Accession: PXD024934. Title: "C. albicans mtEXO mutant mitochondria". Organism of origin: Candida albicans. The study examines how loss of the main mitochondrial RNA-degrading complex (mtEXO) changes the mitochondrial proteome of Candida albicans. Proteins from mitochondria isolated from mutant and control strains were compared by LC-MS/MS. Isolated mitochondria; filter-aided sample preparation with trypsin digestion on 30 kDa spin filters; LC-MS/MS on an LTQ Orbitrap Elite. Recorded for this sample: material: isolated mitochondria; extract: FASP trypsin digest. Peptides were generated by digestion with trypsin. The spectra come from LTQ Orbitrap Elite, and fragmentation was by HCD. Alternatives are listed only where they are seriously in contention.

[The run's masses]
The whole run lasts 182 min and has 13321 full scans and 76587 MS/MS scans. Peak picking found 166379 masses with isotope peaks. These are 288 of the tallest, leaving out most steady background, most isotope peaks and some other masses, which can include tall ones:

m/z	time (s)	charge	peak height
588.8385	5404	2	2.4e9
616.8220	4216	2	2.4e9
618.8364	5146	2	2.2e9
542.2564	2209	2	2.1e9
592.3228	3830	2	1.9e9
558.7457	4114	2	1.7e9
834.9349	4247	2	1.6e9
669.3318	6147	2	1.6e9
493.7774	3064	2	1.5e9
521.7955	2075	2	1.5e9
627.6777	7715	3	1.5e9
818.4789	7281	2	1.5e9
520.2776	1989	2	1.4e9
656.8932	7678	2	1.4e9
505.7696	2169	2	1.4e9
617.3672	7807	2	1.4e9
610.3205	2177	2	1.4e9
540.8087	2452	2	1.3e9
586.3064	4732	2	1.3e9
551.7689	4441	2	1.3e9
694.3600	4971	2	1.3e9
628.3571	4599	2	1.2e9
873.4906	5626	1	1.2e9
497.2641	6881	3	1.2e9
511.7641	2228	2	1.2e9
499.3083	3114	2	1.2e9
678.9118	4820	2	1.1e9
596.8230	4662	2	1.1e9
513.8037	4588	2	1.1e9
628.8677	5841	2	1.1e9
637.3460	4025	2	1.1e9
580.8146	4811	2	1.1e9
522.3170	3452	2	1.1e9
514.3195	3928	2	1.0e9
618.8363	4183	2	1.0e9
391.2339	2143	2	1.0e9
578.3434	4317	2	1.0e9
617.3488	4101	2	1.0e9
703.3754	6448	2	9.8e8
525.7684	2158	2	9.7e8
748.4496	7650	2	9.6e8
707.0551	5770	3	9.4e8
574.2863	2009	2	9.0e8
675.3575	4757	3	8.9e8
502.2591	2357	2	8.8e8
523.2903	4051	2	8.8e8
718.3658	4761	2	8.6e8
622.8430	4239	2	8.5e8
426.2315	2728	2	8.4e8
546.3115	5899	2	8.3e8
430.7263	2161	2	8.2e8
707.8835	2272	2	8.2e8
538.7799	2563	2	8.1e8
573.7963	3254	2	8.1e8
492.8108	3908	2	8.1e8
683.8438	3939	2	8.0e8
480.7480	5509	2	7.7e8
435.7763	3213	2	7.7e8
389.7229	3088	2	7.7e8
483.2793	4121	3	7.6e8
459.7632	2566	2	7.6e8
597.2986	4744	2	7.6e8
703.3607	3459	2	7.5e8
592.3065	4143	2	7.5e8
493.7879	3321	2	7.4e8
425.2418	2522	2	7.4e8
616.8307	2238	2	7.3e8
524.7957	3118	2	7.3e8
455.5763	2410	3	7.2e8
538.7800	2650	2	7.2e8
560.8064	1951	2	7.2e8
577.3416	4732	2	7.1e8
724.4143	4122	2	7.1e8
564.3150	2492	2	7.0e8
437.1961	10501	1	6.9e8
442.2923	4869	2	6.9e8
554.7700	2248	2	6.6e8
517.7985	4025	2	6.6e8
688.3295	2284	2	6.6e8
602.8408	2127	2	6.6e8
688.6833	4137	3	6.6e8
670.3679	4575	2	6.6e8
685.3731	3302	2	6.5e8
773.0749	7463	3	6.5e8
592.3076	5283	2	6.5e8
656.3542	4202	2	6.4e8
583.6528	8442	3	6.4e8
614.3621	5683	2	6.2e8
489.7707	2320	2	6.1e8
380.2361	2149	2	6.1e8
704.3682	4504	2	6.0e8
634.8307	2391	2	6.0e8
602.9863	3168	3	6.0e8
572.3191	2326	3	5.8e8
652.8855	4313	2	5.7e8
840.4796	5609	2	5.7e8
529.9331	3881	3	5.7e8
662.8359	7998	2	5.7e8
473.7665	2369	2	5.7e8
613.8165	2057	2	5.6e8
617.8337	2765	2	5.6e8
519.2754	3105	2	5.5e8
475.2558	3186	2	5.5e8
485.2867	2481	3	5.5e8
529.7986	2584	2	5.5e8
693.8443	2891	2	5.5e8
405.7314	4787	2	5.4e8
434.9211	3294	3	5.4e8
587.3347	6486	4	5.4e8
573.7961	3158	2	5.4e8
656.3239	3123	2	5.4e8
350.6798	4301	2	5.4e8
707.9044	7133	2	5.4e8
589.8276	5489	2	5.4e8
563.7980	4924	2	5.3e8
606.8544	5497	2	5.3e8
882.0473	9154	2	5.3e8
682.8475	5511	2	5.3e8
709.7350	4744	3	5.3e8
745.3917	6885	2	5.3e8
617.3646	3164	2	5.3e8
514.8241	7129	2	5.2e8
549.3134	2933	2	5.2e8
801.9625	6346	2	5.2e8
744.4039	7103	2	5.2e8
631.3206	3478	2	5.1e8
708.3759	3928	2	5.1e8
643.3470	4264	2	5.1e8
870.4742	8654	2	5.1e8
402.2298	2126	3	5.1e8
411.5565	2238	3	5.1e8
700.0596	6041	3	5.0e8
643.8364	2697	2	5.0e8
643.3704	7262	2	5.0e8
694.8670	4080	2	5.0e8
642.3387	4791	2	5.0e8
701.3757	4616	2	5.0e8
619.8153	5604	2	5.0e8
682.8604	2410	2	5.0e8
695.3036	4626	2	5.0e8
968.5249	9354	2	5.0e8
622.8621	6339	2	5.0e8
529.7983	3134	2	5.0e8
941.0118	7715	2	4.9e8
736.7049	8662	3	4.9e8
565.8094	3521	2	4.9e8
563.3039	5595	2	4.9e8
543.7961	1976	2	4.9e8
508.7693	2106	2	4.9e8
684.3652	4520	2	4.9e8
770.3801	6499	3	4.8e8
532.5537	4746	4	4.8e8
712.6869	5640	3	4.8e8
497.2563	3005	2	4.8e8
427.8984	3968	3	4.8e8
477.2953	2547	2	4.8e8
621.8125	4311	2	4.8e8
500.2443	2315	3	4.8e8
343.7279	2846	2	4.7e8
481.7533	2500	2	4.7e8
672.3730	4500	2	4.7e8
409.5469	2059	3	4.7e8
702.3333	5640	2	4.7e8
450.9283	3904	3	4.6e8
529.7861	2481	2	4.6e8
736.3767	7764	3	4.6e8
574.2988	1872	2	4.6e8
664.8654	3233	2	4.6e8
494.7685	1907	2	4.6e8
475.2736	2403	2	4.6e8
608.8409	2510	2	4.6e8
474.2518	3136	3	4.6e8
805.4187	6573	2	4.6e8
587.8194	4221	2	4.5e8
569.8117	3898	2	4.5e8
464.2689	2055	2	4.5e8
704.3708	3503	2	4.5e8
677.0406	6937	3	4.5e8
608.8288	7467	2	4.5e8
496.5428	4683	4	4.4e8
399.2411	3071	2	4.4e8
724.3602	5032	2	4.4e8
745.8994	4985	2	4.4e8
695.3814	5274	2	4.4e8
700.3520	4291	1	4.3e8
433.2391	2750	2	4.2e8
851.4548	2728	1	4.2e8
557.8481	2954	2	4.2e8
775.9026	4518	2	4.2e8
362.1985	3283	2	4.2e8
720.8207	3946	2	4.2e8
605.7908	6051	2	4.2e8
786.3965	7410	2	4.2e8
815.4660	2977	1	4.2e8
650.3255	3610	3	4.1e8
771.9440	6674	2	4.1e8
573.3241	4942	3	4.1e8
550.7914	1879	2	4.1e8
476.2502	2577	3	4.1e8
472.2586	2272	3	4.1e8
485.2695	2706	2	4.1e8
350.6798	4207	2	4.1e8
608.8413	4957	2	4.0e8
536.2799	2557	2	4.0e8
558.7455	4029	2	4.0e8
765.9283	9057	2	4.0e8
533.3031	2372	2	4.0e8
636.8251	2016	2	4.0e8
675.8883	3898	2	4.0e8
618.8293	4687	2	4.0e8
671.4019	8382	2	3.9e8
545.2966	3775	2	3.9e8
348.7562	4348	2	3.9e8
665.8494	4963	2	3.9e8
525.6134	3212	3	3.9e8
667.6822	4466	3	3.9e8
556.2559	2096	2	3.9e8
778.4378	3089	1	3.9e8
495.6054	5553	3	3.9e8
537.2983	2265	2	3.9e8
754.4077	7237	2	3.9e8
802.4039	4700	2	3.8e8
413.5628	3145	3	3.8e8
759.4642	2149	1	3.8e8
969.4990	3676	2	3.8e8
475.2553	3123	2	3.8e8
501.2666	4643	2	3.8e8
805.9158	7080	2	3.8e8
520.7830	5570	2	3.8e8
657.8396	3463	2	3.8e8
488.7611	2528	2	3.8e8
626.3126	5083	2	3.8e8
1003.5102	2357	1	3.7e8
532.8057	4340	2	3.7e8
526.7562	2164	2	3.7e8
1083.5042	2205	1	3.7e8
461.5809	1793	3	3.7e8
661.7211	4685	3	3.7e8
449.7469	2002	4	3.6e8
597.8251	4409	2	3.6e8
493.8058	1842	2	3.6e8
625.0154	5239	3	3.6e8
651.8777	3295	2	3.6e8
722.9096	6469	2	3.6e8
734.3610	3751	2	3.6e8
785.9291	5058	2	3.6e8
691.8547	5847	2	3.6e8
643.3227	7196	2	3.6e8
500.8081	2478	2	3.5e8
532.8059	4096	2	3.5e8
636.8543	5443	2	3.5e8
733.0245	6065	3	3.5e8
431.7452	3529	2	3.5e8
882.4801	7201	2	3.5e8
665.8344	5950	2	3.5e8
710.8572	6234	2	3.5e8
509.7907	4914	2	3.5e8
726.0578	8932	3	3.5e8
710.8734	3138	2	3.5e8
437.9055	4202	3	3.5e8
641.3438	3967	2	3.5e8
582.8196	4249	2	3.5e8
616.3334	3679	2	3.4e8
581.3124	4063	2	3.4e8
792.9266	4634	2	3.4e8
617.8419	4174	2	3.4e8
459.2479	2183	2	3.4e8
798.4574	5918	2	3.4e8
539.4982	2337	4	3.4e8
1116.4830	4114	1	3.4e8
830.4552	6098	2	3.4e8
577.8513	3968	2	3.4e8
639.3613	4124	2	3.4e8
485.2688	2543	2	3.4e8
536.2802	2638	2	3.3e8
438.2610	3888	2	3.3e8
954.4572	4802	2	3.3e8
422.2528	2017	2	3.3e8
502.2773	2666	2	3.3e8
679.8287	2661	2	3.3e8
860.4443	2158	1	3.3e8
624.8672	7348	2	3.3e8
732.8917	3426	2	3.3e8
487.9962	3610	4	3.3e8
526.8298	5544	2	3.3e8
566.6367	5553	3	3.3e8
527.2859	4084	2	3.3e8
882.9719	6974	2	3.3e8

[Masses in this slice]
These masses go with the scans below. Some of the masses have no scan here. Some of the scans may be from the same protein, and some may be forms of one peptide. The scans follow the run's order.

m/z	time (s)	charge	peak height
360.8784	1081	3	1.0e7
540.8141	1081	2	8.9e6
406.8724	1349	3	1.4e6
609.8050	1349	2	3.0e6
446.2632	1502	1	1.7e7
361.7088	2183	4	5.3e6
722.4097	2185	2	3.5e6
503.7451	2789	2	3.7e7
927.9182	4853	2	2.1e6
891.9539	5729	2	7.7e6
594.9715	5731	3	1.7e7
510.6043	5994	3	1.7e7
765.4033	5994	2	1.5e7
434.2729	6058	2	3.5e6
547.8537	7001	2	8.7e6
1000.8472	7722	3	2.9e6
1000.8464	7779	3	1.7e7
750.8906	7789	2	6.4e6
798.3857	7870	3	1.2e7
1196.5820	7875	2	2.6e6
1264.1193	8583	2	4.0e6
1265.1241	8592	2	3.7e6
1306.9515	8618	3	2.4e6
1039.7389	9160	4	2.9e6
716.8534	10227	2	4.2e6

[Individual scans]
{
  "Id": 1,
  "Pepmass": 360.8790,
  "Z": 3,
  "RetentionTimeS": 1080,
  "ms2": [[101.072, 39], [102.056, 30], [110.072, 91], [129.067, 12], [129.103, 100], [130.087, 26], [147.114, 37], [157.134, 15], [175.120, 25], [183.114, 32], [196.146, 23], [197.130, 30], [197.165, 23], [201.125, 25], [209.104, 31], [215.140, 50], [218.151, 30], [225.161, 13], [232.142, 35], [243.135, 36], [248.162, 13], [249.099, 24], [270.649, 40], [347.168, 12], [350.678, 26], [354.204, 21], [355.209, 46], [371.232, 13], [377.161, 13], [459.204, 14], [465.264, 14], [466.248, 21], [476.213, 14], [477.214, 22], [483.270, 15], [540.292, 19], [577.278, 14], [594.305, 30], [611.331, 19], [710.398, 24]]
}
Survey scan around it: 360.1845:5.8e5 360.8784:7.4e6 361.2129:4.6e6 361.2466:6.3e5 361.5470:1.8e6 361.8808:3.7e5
Call: KLEVQQHAK, 0.99
Protein: Large ribosomal subunit protein eL43 (RPL43A, A0A1D8PP14)
Annotation: 147.114 (y1), 218.151 (y2), 355.209 (y3), 483.270 (y4), 611.331 (y5), 710.398 (y6), 371.232 (b3), 129.103 (y1-H2O), 130.087 (y1-NH3), 201.125 (y2-NH3), 466.248 (y4-NH3), 594.305 (y5-NH3), 225.161 (b2-NH3), 354.204 (b3-NH3), 101.072 (Q immonium), 102.056 (E immonium), 110.072 (H immonium)

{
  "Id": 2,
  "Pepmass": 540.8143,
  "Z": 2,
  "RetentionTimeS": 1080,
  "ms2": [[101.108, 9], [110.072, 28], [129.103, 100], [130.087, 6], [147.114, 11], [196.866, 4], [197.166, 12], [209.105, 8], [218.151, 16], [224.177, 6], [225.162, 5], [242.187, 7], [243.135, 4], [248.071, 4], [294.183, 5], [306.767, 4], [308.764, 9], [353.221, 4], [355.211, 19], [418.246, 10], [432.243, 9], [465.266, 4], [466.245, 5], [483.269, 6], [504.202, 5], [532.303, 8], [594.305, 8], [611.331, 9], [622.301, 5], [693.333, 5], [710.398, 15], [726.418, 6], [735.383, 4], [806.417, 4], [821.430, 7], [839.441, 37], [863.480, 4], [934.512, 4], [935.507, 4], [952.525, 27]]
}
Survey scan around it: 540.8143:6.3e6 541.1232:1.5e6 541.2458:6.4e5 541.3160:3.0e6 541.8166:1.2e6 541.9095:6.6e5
The same neutral mass as scan 1, at another charge and at about the same time. The peaks in common include that scan's y1, y2, y3, y4, y5 and y6.
Call: KLEVQQHAK, 0.99
Protein: Large ribosomal subunit protein eL43 (RPL43A, A0A1D8PP14)
Annotation: 147.114 (y1), 218.151 (y2), 355.211 (y3), 483.269 (y4), 611.331 (y5), 710.398 (y6), 839.441 (y7), 952.525 (y8), 242.187 (b2), 726.418 (b6), 863.480 (b7), 432.243 (b7++), 934.512 (b8), 129.103 (y1-H2O), 130.087 (y1-NH3), 466.245 (y4-NH3), 594.305 (y5-NH3), 821.430 (y7-H2O), 935.507 (y8-NH3), 224.177 (b2-H2O), 225.162 (b2-NH3), 353.221 (b3-H2O), 101.108 (a1), 532.303 (p-NH3++), 209.105 (internal-HA), 243.135 (internal-LE), 110.072 (H immonium)

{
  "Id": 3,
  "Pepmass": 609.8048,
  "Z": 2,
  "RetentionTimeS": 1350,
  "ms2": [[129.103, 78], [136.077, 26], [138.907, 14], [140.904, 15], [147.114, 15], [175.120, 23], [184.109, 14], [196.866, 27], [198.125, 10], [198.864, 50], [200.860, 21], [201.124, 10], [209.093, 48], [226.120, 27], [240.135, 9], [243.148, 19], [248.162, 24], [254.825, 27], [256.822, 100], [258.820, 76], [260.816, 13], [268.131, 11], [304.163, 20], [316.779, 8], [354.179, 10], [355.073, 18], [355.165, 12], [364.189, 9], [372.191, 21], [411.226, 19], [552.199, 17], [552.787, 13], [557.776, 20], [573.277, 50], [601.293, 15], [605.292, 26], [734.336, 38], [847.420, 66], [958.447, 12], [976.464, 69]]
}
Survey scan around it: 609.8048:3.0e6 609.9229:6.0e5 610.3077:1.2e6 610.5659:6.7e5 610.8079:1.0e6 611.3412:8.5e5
Call: NKELEATEER, 0.99
Protein: Coatomer subunit delta (RET2, A0A1D8PND9)
Annotation: 175.120 (y1), 304.163 (y2), 605.292 (y5), 734.336 (y6), 847.420 (y7), 976.464 (y8), 552.787 (y9++), 243.148 (b2), 372.191 (b3), 958.447 (y8-H2O), 226.120 (b2-NH3), 354.179 (b3-H2O), 355.165 (b3-NH3), 601.293 (p-NH3++)

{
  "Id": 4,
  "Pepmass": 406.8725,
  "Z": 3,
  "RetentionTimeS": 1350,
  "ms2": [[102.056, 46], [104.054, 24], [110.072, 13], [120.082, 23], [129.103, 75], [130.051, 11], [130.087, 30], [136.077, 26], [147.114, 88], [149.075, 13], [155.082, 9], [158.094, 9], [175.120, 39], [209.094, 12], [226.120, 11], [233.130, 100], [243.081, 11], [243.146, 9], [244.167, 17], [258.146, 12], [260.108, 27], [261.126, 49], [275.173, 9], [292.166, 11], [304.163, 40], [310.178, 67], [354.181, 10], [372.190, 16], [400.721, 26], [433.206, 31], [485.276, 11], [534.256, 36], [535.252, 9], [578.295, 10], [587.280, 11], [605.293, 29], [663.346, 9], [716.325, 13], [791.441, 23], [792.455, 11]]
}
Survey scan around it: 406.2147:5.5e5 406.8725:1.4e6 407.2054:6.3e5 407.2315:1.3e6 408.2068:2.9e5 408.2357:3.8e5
The same neutral mass as scan 3, at another charge and at about the same time. Shared peaks include that scan's b2, b3, y1, y2 and y5.
Call: NKELEATEER, 0.99
Protein: Coatomer subunit delta (RET2, A0A1D8PND9)
Annotation: 175.120 (y1), 304.163 (y2), 433.206 (y3), 534.256 (y4), 605.293 (y5), 243.146 (b2), 372.190 (b3), 485.276 (b4), 158.094 (y1-NH3), 587.280 (y5-H2O), 716.325 (y6-H2O), 226.120 (b2-NH3), 354.181 (b3-H2O), 102.056 (E immonium)

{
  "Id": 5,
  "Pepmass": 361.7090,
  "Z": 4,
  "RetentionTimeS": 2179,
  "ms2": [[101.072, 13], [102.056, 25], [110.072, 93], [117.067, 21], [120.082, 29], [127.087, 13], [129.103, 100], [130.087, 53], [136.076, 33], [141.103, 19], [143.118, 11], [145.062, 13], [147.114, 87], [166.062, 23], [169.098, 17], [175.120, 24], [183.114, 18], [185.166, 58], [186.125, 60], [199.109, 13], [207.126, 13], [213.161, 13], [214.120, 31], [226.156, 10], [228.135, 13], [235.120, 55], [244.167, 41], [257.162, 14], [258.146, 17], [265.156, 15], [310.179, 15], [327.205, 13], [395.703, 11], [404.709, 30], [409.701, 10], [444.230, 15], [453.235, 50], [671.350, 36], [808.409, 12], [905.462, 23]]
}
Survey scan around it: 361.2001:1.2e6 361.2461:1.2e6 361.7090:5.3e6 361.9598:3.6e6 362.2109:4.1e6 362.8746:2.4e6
Call: VLNVIPHSTAHQK, 0.99
Protein: GRASP55/65 PDZ-like domain family protein (FOB64_006379, A0A8H6BU27)
Annotation: 147.114 (y1), 671.350 (y6), 808.409 (y7), 404.709 (y7++), 905.462 (y8), 453.235 (y8++), 213.161 (b2), 327.205 (b3), 129.103 (y1-H2O), 130.087 (y1-NH3), 257.162 (y2-H2O), 258.146 (y2-NH3), 395.703 (y7-H2O++), 444.230 (y8-H2O++), 310.179 (b3-NH3), 185.166 (a2), 186.125 (internal-NV-CO), 207.126 (internal-PH-CO), 214.120 (internal-NV), 228.135 (internal-LN), 235.120 (internal-PH), 101.072 (Q immonium), 110.072 (H immonium)

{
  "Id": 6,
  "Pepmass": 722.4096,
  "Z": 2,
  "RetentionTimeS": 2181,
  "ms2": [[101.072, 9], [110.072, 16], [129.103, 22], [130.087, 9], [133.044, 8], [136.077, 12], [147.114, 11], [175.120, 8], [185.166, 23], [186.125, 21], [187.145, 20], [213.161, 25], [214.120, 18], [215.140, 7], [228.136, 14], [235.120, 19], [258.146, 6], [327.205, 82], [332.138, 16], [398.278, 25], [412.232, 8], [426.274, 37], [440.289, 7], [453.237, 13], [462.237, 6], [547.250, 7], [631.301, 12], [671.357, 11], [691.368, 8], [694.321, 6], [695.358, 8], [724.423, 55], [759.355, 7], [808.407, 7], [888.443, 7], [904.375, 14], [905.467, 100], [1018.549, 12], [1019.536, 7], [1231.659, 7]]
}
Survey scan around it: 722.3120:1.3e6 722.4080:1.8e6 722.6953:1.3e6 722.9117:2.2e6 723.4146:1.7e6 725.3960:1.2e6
The same neutral mass as scan 5, in a different charge state and at about the same time. Shared peaks include that scan's b2, b3, y1, y6, y7, y8 and y8++.
Call: VLNVIPHSTAHQK, 0.99
Protein: GRASP55/65 PDZ-like domain family protein (FOB64_006379, A0A8H6BU27)
Annotation: 147.114 (y1), 412.232 (y3), 671.357 (y6), 808.407 (y7), 905.467 (y8), 453.237 (y8++), 1018.549 (y9), 1231.659 (y11), 213.161 (b2), 327.205 (b3), 426.274 (b4), 129.103 (y1-H2O), 130.087 (y1-NH3), 258.146 (y2-NH3), 888.443 (y8-NH3), 185.166 (a2), 398.278 (a4), 186.125 (internal-NV-CO), 214.120 (internal-NV), 228.136 (internal-LN), 235.120 (internal-PH), 440.289 (internal-LNVI), 631.301 (internal-PHSTAH), 101.072 (Q immonium), 110.072 (H immonium)

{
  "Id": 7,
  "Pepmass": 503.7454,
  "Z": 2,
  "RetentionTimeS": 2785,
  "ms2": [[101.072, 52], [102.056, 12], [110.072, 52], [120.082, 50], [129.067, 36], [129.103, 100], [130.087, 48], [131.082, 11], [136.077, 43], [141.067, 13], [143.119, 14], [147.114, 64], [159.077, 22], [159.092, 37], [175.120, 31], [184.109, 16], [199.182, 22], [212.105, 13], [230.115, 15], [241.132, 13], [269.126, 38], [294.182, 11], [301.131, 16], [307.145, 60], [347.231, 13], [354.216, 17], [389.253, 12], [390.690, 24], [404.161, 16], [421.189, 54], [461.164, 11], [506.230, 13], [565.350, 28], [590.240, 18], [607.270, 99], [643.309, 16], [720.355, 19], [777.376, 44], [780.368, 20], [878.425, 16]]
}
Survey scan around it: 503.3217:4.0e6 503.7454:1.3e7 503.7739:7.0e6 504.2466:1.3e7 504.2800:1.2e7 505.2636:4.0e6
Call: GATGIWNC[Carbamidomethyl]K, 0.99
Protein: Large ribosomal subunit protein eL43 (RPL43A, A0A1D8PP14)
Annotation: 147.114 (y1), 307.145 (y2), 421.189 (y3), 607.270 (y4), 720.355 (y5), 777.376 (y6), 878.425 (y7), 129.067 (b2), 230.115 (b3), 129.103 (y1-H2O), 130.087 (y1-NH3), 404.161 (y3-NH3), 590.240 (y4-NH3), 212.105 (b3-H2O), 269.126 (b4-H2O), 101.072 (a2), 131.082 (internal-TG-CO), 141.067 (internal-TG-H2O), 159.077 (internal-TG), 301.131 (internal-WN), 461.164 (internal-WNC[Carbamidomethyl]), 159.092 (W immonium)

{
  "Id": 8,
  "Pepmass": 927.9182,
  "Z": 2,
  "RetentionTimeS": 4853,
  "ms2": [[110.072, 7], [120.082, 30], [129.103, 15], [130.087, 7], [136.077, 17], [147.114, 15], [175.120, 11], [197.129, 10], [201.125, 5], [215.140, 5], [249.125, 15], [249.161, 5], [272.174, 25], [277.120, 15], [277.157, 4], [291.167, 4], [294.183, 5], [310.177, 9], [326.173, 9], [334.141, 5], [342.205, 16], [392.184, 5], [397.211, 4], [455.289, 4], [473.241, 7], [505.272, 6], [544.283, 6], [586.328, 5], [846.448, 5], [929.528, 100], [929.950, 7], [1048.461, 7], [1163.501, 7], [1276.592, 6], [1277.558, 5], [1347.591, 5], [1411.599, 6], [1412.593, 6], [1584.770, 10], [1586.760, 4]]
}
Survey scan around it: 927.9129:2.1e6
Call: FEGSSALDSTSNDSYFK, 0.90
Protein: GRASP55/65 PDZ-like domain family protein (FOB64_006379, A0A8H6BU27)
Annotation: 147.114 (y1), 294.183 (y2), 544.283 (y4), 1048.461 (y9), 1163.501 (y10), 1276.592 (y11), 277.120 (b2), 334.141 (b3), 129.103 (y1-H2O), 130.087 (y1-NH3), 277.157 (y2-NH3), 249.125 (a2), 120.082 (F immonium), 136.077 (Y immonium)

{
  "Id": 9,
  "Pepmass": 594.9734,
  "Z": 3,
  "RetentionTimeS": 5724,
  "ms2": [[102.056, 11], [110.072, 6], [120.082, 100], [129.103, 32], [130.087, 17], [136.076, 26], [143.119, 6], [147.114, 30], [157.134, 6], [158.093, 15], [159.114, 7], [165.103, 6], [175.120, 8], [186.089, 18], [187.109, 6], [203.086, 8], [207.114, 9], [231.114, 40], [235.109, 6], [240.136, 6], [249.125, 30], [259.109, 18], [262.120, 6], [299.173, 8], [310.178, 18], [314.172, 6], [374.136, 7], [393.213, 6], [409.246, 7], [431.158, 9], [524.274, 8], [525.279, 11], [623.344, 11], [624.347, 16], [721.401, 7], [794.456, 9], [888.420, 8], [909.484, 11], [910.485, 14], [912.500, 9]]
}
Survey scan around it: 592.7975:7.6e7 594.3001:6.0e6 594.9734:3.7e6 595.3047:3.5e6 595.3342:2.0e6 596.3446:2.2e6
Call: VSFSADDEKNPLSFVK, 0.60
Protein: Alpha-1,6-mannosyltransferase (HOC1, A0A1D8PPM7), if the peptide is right
Annotation: 147.114 (y1), 187.109 (b2), 129.103 (y1-H2O), 130.087 (y1-NH3), 159.114 (a2), 102.056 (E immonium), 120.082 (F immonium)

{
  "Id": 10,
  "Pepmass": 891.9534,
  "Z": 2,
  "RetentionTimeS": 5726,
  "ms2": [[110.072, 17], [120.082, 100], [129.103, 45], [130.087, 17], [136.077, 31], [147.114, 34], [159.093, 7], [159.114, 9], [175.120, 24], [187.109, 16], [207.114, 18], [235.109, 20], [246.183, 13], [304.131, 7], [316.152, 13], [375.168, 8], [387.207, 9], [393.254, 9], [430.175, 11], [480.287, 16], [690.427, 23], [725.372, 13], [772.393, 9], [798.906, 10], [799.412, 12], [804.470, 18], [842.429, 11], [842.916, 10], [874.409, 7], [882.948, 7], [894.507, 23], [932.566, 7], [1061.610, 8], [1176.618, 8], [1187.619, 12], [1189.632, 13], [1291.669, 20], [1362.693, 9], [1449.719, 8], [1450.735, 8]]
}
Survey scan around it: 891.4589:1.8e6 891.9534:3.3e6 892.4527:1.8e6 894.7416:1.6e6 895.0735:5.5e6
Call: VSFSADDEKNPLSFVK, 0.99
Protein: Alpha-1,6-mannosyltransferase (HOC1, A0A1D8PPM7)
Annotation: 147.114 (y1), 246.183 (y2), 393.254 (y3), 480.287 (y4), 690.427 (y6), 804.470 (y7), 932.566 (y8), 1061.610 (y9), 1291.669 (y11), 1362.693 (y12), 1449.719 (y13), 725.372 (y13++), 798.906 (y14++), 842.429 (y15++), 187.109 (b2), 129.103 (y1-H2O), 130.087 (y1-NH3), 159.114 (a2), 882.948 (p-H2O++), 207.114 (internal-SF-CO), 235.109 (internal-SF), 120.082 (F immonium), 799.412 (y14++ iso1)

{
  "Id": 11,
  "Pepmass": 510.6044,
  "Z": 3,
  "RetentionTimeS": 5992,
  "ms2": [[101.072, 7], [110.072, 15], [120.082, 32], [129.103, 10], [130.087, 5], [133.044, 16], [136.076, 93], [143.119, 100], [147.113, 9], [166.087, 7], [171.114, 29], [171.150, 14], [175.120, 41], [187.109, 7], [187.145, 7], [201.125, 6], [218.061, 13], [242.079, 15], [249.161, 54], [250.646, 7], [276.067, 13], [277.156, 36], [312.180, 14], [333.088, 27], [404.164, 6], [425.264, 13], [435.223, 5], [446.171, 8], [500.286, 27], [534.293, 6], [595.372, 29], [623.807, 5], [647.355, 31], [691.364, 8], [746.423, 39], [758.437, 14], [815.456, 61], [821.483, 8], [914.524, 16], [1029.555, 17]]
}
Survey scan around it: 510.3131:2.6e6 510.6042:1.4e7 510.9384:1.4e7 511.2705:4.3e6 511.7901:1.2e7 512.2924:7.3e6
Call: GILGC[Carbamidomethyl]DVGYGLLHR, 0.99
Protein: GRASP55/65 PDZ-like domain family protein (FOB64_006379, A0A8H6BU27)
Annotation: 175.120 (y1), 312.180 (y2), 425.264 (y3), 595.372 (y5), 758.437 (y6), 815.456 (y7), 914.524 (y8), 1029.555 (y9), 623.807 (y11++), 171.114 (b2), 143.119 (a2), 218.061 (internal-GC[Carbamidomethyl]), 276.067 (internal-C[Carbamidomethyl]D), 333.088 (internal-GC[Carbamidomethyl]D), 446.171 (internal-LGC[Carbamidomethyl]D), 110.072 (H immonium), 133.044 (C(cam) immonium), 136.076 (Y immonium)

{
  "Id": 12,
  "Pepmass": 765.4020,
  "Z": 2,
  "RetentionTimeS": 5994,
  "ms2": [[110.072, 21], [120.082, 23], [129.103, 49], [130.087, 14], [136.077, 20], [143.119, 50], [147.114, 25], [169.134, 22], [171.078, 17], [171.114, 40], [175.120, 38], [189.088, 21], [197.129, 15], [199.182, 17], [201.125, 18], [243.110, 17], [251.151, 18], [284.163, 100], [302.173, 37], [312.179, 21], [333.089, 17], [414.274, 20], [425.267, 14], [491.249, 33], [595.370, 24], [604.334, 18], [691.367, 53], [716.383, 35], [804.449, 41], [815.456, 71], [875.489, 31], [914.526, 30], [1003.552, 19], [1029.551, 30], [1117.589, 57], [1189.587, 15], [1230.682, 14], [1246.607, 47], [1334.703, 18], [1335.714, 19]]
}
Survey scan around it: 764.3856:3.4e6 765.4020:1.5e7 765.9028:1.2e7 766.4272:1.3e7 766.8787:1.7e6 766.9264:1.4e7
Same neutral mass as scan 11, in a different charge state and at about the same time. The peaks in common include that scan's b2, y1, y2, y3, y5, y7, y8 and y9.
Call: GILGC[Carbamidomethyl]DVGYGLLHR, 0.99
Protein: GRASP55/65 PDZ-like domain family protein (FOB64_006379, A0A8H6BU27)
Annotation: 175.120 (y1), 312.179 (y2), 425.267 (y3), 595.370 (y5), 815.456 (y7), 914.526 (y8), 1029.551 (y9), 1189.587 (y10), 1246.607 (y11), 171.114 (b2), 143.119 (a2), 333.089 (internal-GC[Carbamidomethyl]D), 110.072 (H immonium), 136.077 (Y immonium)

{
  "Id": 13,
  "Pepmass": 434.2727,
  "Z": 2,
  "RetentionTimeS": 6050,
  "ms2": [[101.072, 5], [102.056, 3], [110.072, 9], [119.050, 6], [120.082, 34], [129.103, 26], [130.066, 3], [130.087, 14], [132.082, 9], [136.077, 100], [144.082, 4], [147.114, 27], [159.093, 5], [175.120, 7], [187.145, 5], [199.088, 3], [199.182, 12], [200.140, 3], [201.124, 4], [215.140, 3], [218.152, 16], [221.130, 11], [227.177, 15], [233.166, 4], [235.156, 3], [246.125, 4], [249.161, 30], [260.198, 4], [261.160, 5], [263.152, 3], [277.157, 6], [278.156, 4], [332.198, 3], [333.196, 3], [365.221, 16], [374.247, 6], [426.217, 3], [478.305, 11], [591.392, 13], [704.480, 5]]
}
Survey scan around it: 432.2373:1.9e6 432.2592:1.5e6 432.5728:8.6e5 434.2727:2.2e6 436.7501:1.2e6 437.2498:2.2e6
Call: YLILFAK, 0.99
Protein: Alpha-1,6-mannosyltransferase (HOC1, A0A1D8PPM7)
Annotation: 147.114 (y1), 218.152 (y2), 365.221 (y3), 478.305 (y4), 591.392 (y5), 704.480 (y6), 277.157 (b2), 129.103 (y1-H2O), 130.087 (y1-NH3), 200.140 (y2-H2O), 201.124 (y2-NH3), 249.161 (a2), 199.182 (internal-LI-CO), 227.177 (internal-LI), 233.166 (internal-LF-CO), 261.160 (internal-LF), 332.198 (internal-LFA), 374.247 (internal-ILF), 120.082 (F immonium), 136.077 (Y immonium)

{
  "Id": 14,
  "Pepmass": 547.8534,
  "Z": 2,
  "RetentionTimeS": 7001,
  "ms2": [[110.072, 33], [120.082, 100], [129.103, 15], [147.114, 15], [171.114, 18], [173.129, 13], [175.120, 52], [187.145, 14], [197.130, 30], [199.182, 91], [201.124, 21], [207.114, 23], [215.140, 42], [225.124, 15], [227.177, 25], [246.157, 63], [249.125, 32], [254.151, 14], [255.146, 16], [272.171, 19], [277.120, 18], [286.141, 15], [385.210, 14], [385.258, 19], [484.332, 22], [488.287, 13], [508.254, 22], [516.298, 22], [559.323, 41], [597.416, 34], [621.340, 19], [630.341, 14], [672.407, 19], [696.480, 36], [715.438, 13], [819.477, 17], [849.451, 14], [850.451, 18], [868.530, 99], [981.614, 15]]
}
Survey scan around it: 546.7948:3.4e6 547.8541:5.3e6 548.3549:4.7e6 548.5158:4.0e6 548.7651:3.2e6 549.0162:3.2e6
Call: LLGDVLVLPR, 0.99
Protein: Alpha-1,6-mannosyltransferase (HOC1, A0A1D8PPM7)
Annotation: 175.120 (y1), 272.171 (y2), 385.258 (y3), 484.332 (y4), 597.416 (y5), 696.480 (y6), 868.530 (y8), 981.614 (y9), 227.177 (b2), 255.146 (y2-NH3), 199.182 (a2), 286.141 (internal-LGD), 385.210 (internal-LGDV)

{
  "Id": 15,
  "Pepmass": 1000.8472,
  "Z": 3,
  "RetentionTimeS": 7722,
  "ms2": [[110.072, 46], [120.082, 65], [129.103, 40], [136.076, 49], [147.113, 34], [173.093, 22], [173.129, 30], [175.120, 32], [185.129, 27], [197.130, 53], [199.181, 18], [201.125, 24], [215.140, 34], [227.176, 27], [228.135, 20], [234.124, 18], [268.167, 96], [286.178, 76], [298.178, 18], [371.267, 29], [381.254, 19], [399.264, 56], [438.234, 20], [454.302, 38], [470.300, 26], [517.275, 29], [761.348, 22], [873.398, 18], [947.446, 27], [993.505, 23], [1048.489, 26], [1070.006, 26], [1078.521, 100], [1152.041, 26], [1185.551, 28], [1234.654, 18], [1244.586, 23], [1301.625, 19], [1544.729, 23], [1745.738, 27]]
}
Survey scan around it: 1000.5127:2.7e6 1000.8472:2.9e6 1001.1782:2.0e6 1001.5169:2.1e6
Call: ITALLANFPSLISNSSGQHTSVEDENVR at M+1, 0.90
Protein: Coatomer subunit delta (RET2, A0A1D8PND9)
Annotation: 175.120 (y1), 517.275 (y4), 761.348 (y6), 947.446 (y8), 1048.489 (y9), 1185.551 (y10), 873.398 (y16++), 1078.521 (y20++), 1152.041 (y21++), 1244.586 (y23++), 215.140 (b2), 286.178 (b3), 399.264 (b4), 1070.006 (y20-NH3++), 197.130 (b2-H2O), 268.167 (b3-H2O), 381.254 (b4-H2O), 371.267 (a4), 173.093 (internal-TA), 173.129 (internal-SL-CO), 185.129 (internal-AL), 199.181 (internal-LL-CO), 201.125 (internal-SL), 227.176 (internal-LL), 298.178 (internal-PSL), 110.072 (H immonium), 120.082 (F immonium)

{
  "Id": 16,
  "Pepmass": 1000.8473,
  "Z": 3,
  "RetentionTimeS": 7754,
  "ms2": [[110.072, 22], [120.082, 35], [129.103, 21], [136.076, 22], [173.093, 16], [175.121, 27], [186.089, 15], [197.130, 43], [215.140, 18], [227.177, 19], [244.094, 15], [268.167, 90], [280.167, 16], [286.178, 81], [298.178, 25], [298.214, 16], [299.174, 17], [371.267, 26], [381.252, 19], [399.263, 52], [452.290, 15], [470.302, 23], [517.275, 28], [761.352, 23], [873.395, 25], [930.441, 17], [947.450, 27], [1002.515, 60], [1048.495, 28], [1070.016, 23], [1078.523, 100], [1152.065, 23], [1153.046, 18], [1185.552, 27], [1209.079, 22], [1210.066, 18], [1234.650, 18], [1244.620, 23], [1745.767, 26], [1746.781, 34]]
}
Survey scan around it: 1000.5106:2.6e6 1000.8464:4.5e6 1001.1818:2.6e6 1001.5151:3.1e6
Call: ITALLANFPSLISNSSGQHTSVEDENVR at M+1, 0.90
Protein: Coatomer subunit delta (RET2, A0A1D8PND9)
Annotation: 175.121 (y1), 517.275 (y4), 761.352 (y6), 947.450 (y8), 1048.495 (y9), 1185.552 (y10), 1745.767 (y16), 873.395 (y16++), 1078.523 (y20++), 1152.065 (y21++), 1209.079 (y22++), 215.140 (b2), 286.178 (b3), 399.263 (b4), 1070.016 (y20-NH3++), 197.130 (b2-H2O), 268.167 (b3-H2O), 381.252 (b4-H2O), 371.267 (a4), 173.093 (internal-TA), 186.089 (internal-AN), 227.177 (internal-LL), 244.094 (internal-EN), 280.167 (internal-PSL-H2O), 298.178 (internal-PSL), 298.214 (internal-ALL), 299.174 (internal-LAN), 110.072 (H immonium), 120.082 (F immonium), 1746.781 (y16 iso1)

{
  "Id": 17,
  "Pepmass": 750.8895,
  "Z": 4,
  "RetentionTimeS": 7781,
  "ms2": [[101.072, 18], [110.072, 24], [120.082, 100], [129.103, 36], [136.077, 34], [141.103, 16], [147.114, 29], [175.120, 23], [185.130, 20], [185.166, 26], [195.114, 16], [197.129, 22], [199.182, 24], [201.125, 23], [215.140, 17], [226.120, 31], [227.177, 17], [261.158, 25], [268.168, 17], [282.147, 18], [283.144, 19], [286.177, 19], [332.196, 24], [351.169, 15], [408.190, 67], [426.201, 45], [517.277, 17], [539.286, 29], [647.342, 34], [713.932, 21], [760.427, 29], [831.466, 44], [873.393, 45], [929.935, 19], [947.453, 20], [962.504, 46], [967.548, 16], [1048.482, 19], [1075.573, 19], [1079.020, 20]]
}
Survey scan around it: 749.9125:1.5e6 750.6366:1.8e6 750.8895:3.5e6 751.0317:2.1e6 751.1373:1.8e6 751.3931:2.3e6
Call: ITALLANFPSLISNSSGQHTSVEDENVR at M+1, 0.85
Protein: Coatomer subunit delta (RET2, A0A1D8PND9)
Annotation: 175.120 (y1), 517.277 (y4), 947.453 (y8), 873.393 (y16++), 929.935 (y17++), 215.140 (b2), 286.177 (b3), 197.129 (b2-H2O), 268.168 (b3-H2O), 101.072 (Q immonium), 110.072 (H immonium), 120.082 (F immonium)

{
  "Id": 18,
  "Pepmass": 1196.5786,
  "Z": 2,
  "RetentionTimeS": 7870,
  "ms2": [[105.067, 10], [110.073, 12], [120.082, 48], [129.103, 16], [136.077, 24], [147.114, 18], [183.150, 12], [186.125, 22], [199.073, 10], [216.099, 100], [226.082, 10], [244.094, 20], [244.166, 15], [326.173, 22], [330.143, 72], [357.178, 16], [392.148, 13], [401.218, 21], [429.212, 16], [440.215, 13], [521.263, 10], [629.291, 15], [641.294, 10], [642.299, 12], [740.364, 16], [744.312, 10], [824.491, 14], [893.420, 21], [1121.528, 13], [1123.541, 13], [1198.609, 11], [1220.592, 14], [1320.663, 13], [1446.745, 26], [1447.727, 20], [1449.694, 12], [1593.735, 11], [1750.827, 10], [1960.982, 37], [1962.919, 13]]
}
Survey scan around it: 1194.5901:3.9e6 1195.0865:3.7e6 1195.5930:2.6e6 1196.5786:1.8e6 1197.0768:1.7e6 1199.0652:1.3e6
Call: ENLTLTQVQTFLEMDSHEEK, 0.90
Protein: Coatomer subunit delta (RET2, A0A1D8PND9)
Annotation: 147.114 (y1), 629.291 (y5), 744.312 (y6), 244.094 (b2), 357.178 (b3), 129.103 (y1-H2O), 1123.541 (y19-NH3++), 226.082 (b2-H2O), 440.215 (b4-H2O), 216.099 (a2), 110.073 (H immonium), 120.082 (F immonium)

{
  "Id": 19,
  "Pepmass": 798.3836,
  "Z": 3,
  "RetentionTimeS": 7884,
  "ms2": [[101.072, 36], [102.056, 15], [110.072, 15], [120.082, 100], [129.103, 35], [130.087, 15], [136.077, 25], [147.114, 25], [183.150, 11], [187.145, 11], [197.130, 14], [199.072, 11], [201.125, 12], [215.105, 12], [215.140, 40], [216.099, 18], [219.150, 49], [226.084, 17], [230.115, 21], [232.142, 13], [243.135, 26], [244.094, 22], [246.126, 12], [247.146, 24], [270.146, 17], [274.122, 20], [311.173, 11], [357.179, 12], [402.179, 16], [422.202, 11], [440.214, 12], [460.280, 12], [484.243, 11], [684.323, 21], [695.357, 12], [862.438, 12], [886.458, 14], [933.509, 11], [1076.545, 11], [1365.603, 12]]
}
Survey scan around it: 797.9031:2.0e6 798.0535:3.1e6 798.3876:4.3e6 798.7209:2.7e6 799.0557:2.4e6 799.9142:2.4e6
Call: ENLTLTQVQTFLEMDSHEEK at M+1, 0.30 or ENLTLTQ[Deamidated]VQTFLEMDSHEEK, 0.15 or ENLTLTQVQ[Deamidated]TFLEMDSHEEK, 0.10
A deamidated peptide is hard to tell from a heavier isotope of the unmodified one.
Protein: Coatomer subunit delta (RET2, A0A1D8PND9), if the peptide is right
Annotation for the leading candidate: 147.114 (y1), 1365.603 (y11), 244.094 (b2), 357.179 (b3), 129.103 (y1-H2O), 130.087 (y1-NH3), 226.084 (b2-H2O), 440.214 (b4-H2O), 102.056 (a1), 216.099 (a2), 101.072 (Q immonium), 110.072 (H immonium), 120.082 (F immonium)

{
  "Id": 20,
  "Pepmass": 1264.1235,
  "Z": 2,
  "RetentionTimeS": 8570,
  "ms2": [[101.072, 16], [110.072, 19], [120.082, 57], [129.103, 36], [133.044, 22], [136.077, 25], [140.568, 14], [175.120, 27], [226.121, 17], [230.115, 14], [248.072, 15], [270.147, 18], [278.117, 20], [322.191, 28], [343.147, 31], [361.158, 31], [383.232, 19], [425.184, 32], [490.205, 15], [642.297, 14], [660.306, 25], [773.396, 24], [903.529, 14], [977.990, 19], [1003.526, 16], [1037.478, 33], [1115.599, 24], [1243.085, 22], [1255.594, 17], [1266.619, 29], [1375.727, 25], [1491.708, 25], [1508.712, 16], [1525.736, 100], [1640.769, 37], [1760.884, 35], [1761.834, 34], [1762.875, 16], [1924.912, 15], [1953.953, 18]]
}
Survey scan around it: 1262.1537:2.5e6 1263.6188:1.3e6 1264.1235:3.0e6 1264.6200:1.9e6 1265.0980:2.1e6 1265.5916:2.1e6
Call: ISC[Carbamidomethyl]IEGLIDPYFDELRNENTK at M+1, 0.90
Annotation: 1003.526 (y8), 1525.736 (y12), 1640.769 (y13), 361.158 (b3), 660.306 (b6), 773.396 (b7), 129.103 (y1-H2O), 1508.712 (y12-NH3), 343.147 (b3-H2O), 642.297 (b6-H2O), 120.082 (F immonium), 133.044 (C(cam) immonium), 136.077 (Y immonium)

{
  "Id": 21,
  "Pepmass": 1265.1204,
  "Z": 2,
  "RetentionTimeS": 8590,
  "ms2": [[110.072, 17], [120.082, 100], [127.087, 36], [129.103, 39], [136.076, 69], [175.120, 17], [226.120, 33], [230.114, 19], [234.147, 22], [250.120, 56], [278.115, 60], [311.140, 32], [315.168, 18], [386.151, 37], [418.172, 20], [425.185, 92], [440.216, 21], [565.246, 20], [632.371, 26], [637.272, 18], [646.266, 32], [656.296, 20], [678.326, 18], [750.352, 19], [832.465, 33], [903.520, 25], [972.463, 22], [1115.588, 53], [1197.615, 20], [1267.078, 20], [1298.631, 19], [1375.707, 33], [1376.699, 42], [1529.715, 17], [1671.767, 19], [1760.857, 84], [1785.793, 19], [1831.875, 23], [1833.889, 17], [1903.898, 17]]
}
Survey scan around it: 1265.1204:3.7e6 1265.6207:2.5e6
Call: NYFLSAAPQC[Carbamidomethyl]PYPDASLGDLLSK at M+2, 0.90
Protein: Chitinase 2 (CHT2, P40953)
Annotation: 234.147 (y2), 632.371 (y6), 832.465 (y8), 903.520 (y9), 1115.588 (y11), 1375.707 (y13), 1760.857 (y16), 1831.875 (y17), 278.115 (b2), 425.185 (b3), 129.103 (y1-H2O), 678.326 (b6-H2O), 750.352 (b7-NH3), 250.120 (a2), 226.120 (internal-PQ), 230.114 (internal-SAA), 311.140 (internal-YF), 386.151 (internal-PQC[Carbamidomethyl]), 646.266 (internal-PQC[Carbamidomethyl]PY), 120.082 (F immonium), 136.076 (Y immonium), 1376.699 (y13 iso1)

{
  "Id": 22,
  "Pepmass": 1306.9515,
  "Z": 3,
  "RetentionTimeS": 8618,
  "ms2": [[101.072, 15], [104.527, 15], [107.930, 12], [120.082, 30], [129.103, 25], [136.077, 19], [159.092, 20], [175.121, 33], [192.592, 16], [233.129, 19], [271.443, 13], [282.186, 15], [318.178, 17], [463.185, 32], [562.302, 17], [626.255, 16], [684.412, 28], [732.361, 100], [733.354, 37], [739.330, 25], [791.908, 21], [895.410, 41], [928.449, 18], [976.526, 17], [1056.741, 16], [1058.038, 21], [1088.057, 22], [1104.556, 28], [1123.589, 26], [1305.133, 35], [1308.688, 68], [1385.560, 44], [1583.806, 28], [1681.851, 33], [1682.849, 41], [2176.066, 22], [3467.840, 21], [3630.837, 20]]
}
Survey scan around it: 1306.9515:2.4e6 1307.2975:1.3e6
Call: ILATHQGSPAFMSQ[Deamidated]LVPYSDYIIGC[Carbamidomethyl]DSAYPTDTNGK, 0.35 or ILATHQGSPAFMSQLVPYSDYIIGC[Carbamidomethyl]DSAYPTDTNGK at M+1, 0.25
A deamidated peptide is hard to tell from a heavier isotope of the unmodified one.
Protein: GRASP55/65 PDZ-like domain family protein (FOB64_006379, A0A8H6BU27), if the peptide is right
Annotation for the leading candidate: 318.178 (y3), 732.361 (y7), 895.410 (y8), 1385.560 (y13), 976.526 (b10), 1123.589 (b11), 562.302 (b11++), 1583.806 (b15), 1682.849 (b16), 129.103 (y1-H2O), 463.185 (internal-PYSD), 739.330 (internal-PYSDYI), 101.072 (Q immonium), 120.082 (F immonium), 136.077 (Y immonium)

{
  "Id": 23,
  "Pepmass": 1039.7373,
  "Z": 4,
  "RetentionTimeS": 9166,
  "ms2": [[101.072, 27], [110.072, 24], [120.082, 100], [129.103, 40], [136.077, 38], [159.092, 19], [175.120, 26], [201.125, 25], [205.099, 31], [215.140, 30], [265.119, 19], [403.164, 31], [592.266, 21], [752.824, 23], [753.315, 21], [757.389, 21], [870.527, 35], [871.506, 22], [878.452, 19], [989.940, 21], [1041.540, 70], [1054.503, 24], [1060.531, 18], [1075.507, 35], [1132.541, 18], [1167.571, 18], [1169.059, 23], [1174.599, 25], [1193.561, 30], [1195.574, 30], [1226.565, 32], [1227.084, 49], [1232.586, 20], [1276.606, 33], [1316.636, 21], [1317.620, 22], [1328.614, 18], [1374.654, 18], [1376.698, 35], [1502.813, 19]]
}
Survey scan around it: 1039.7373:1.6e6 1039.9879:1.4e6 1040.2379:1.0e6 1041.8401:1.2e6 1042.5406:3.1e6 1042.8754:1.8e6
Call: FGAGEDPERPFDDAVVDGFDFDIEHGGATGYPELATALR at M+2, 0.60
Protein: Chitinase 2 (CHT2, P40953), if the peptide is right
Annotation: 175.120 (y1), 1376.698 (y14), 757.389 (y15++), 878.452 (y17++), 1169.059 (y22++), 1226.565 (y23++), 205.099 (b2), 752.824 (b14++), 1174.599 (y11-NH3), 1316.636 (y25-H2O++), 110.072 (H immonium), 120.082 (F immonium), 136.077 (Y immonium)

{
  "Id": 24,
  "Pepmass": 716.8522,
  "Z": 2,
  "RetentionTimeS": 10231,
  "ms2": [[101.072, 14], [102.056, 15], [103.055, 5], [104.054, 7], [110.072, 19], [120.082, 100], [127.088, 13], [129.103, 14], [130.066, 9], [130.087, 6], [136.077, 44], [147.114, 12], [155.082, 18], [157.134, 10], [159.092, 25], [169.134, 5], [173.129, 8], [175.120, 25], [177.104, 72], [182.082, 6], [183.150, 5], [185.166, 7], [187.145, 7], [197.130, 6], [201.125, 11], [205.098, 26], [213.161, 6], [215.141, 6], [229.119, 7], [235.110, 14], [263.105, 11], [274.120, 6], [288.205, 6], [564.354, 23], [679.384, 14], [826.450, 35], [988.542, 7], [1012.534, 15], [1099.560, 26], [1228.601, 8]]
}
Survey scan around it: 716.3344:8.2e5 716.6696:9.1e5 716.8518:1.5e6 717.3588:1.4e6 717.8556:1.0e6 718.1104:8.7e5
Call: GFESWFDYIIR, 0.99
Protein: GRASP55/65 PDZ-like domain family protein (FOB64_006379, A0A8H6BU27)
Annotation: 175.120 (y1), 288.205 (y2), 564.354 (y4), 679.384 (y5), 826.450 (y6), 1012.534 (y7), 1099.560 (y8), 1228.601 (y9), 205.098 (b2), 177.104 (a2), 235.110 (internal-FD-CO), 263.105 (internal-FD), 274.120 (internal-SW), 102.056 (E immonium), 120.082 (F immonium), 136.077 (Y immonium), 159.092 (W immonium)

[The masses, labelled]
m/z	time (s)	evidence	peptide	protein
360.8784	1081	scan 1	KLEVQQHAK	RPL43A
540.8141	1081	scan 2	KLEVQQHAK	RPL43A
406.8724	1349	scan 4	NKELEATEER	RET2
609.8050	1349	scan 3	NKELEATEER	RET2
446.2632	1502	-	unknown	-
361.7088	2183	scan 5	VLNVIPHSTAHQK	GRASP55/65 PDZ-like domain family protein (A0A8H6BU27)
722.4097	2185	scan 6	VLNVIPHSTAHQK	GRASP55/65 PDZ-like domain family protein (A0A8H6BU27)
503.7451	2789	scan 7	GATGIWNC[Carbamidomethyl]K	RPL43A
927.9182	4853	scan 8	FEGSSALDSTSNDSYFK	GRASP55/65 PDZ-like domain family protein (A0A8H6BU27)
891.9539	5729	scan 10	VSFSADDEKNPLSFVK	HOC1
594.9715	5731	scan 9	VSFSADDEKNPLSFVK (uncertain)	HOC1, if the peptide is right
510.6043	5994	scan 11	GILGC[Carbamidomethyl]DVGYGLLHR	GRASP55/65 PDZ-like domain family protein (A0A8H6BU27)
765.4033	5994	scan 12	GILGC[Carbamidomethyl]DVGYGLLHR	GRASP55/65 PDZ-like domain family protein (A0A8H6BU27)
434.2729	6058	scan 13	YLILFAK	HOC1
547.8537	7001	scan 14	LLGDVLVLPR	HOC1
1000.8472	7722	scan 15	ITALLANFPSLISNSSGQHTSVEDENVR at M+1	RET2
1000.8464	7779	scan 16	ITALLANFPSLISNSSGQHTSVEDENVR at M+1	RET2
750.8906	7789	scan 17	ITALLANFPSLISNSSGQHTSVEDENVR at M+1	RET2
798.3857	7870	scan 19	ENLTLTQVQTFLEMDSHEEK at M+1 (only a guess)	RET2, if the peptide is right
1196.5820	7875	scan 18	ENLTLTQVQTFLEMDSHEEK	RET2
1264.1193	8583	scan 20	ISC[Carbamidomethyl]IEGLIDPYFDELRNENTK at M+1	-
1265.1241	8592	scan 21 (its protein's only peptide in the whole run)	NYFLSAAPQC[Carbamidomethyl]PYPDASLGDLLSK at M+2	CHT2 (rests on one peptide)
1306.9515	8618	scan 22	ILATHQGSPAFMSQ[Deamidated]LVPYSDYIIGC[Carbamidomethyl]DSAYPTDTNGK (only a guess)	GRASP55/65 PDZ-like domain family protein (A0A8H6BU27), if the peptide is right
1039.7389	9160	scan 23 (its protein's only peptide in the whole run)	FGAGEDPERPFDDAVVDGFDFDIEHGGATGYPELATALR at M+2 (uncertain)	CHT2, if the peptide is right (rests on one peptide)
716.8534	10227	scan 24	GFESWFDYIIR	GRASP55/65 PDZ-like domain family protein (A0A8H6BU27)

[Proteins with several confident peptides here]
- Scans 1, 2 and 7: 2 peptides of Large ribosomal subunit protein eL43 (RPL43A, A0A1D8PP14). These scans cover residues 28-36 and 50-58 of its 92 residues.
- Scans 3, 4, 15, 16, 17 and 18: 3 peptides of Coatomer subunit delta (RET2, A0A1D8PND9). These scans cover residues 29-56, 124-143 and 151-160 of its 573 residues. Scan 19 may belong here too.
- Scans 5, 6, 8, 11, 12 and 24: 4 peptides of GRASP55/65 PDZ-like domain family protein (FOB64_006379, A0A8H6BU27). These scans cover residues 12-28, 42-65 and 286-299 of its 384 residues. Scan 22 may belong here too.
- Scans 10, 13 and 14: 3 peptides of Alpha-1,6-mannosyltransferase (HOC1, A0A1D8PPM7). These scans cover residues 215-221 and 360-385 of its 395 residues. Scan 9 may belong here too.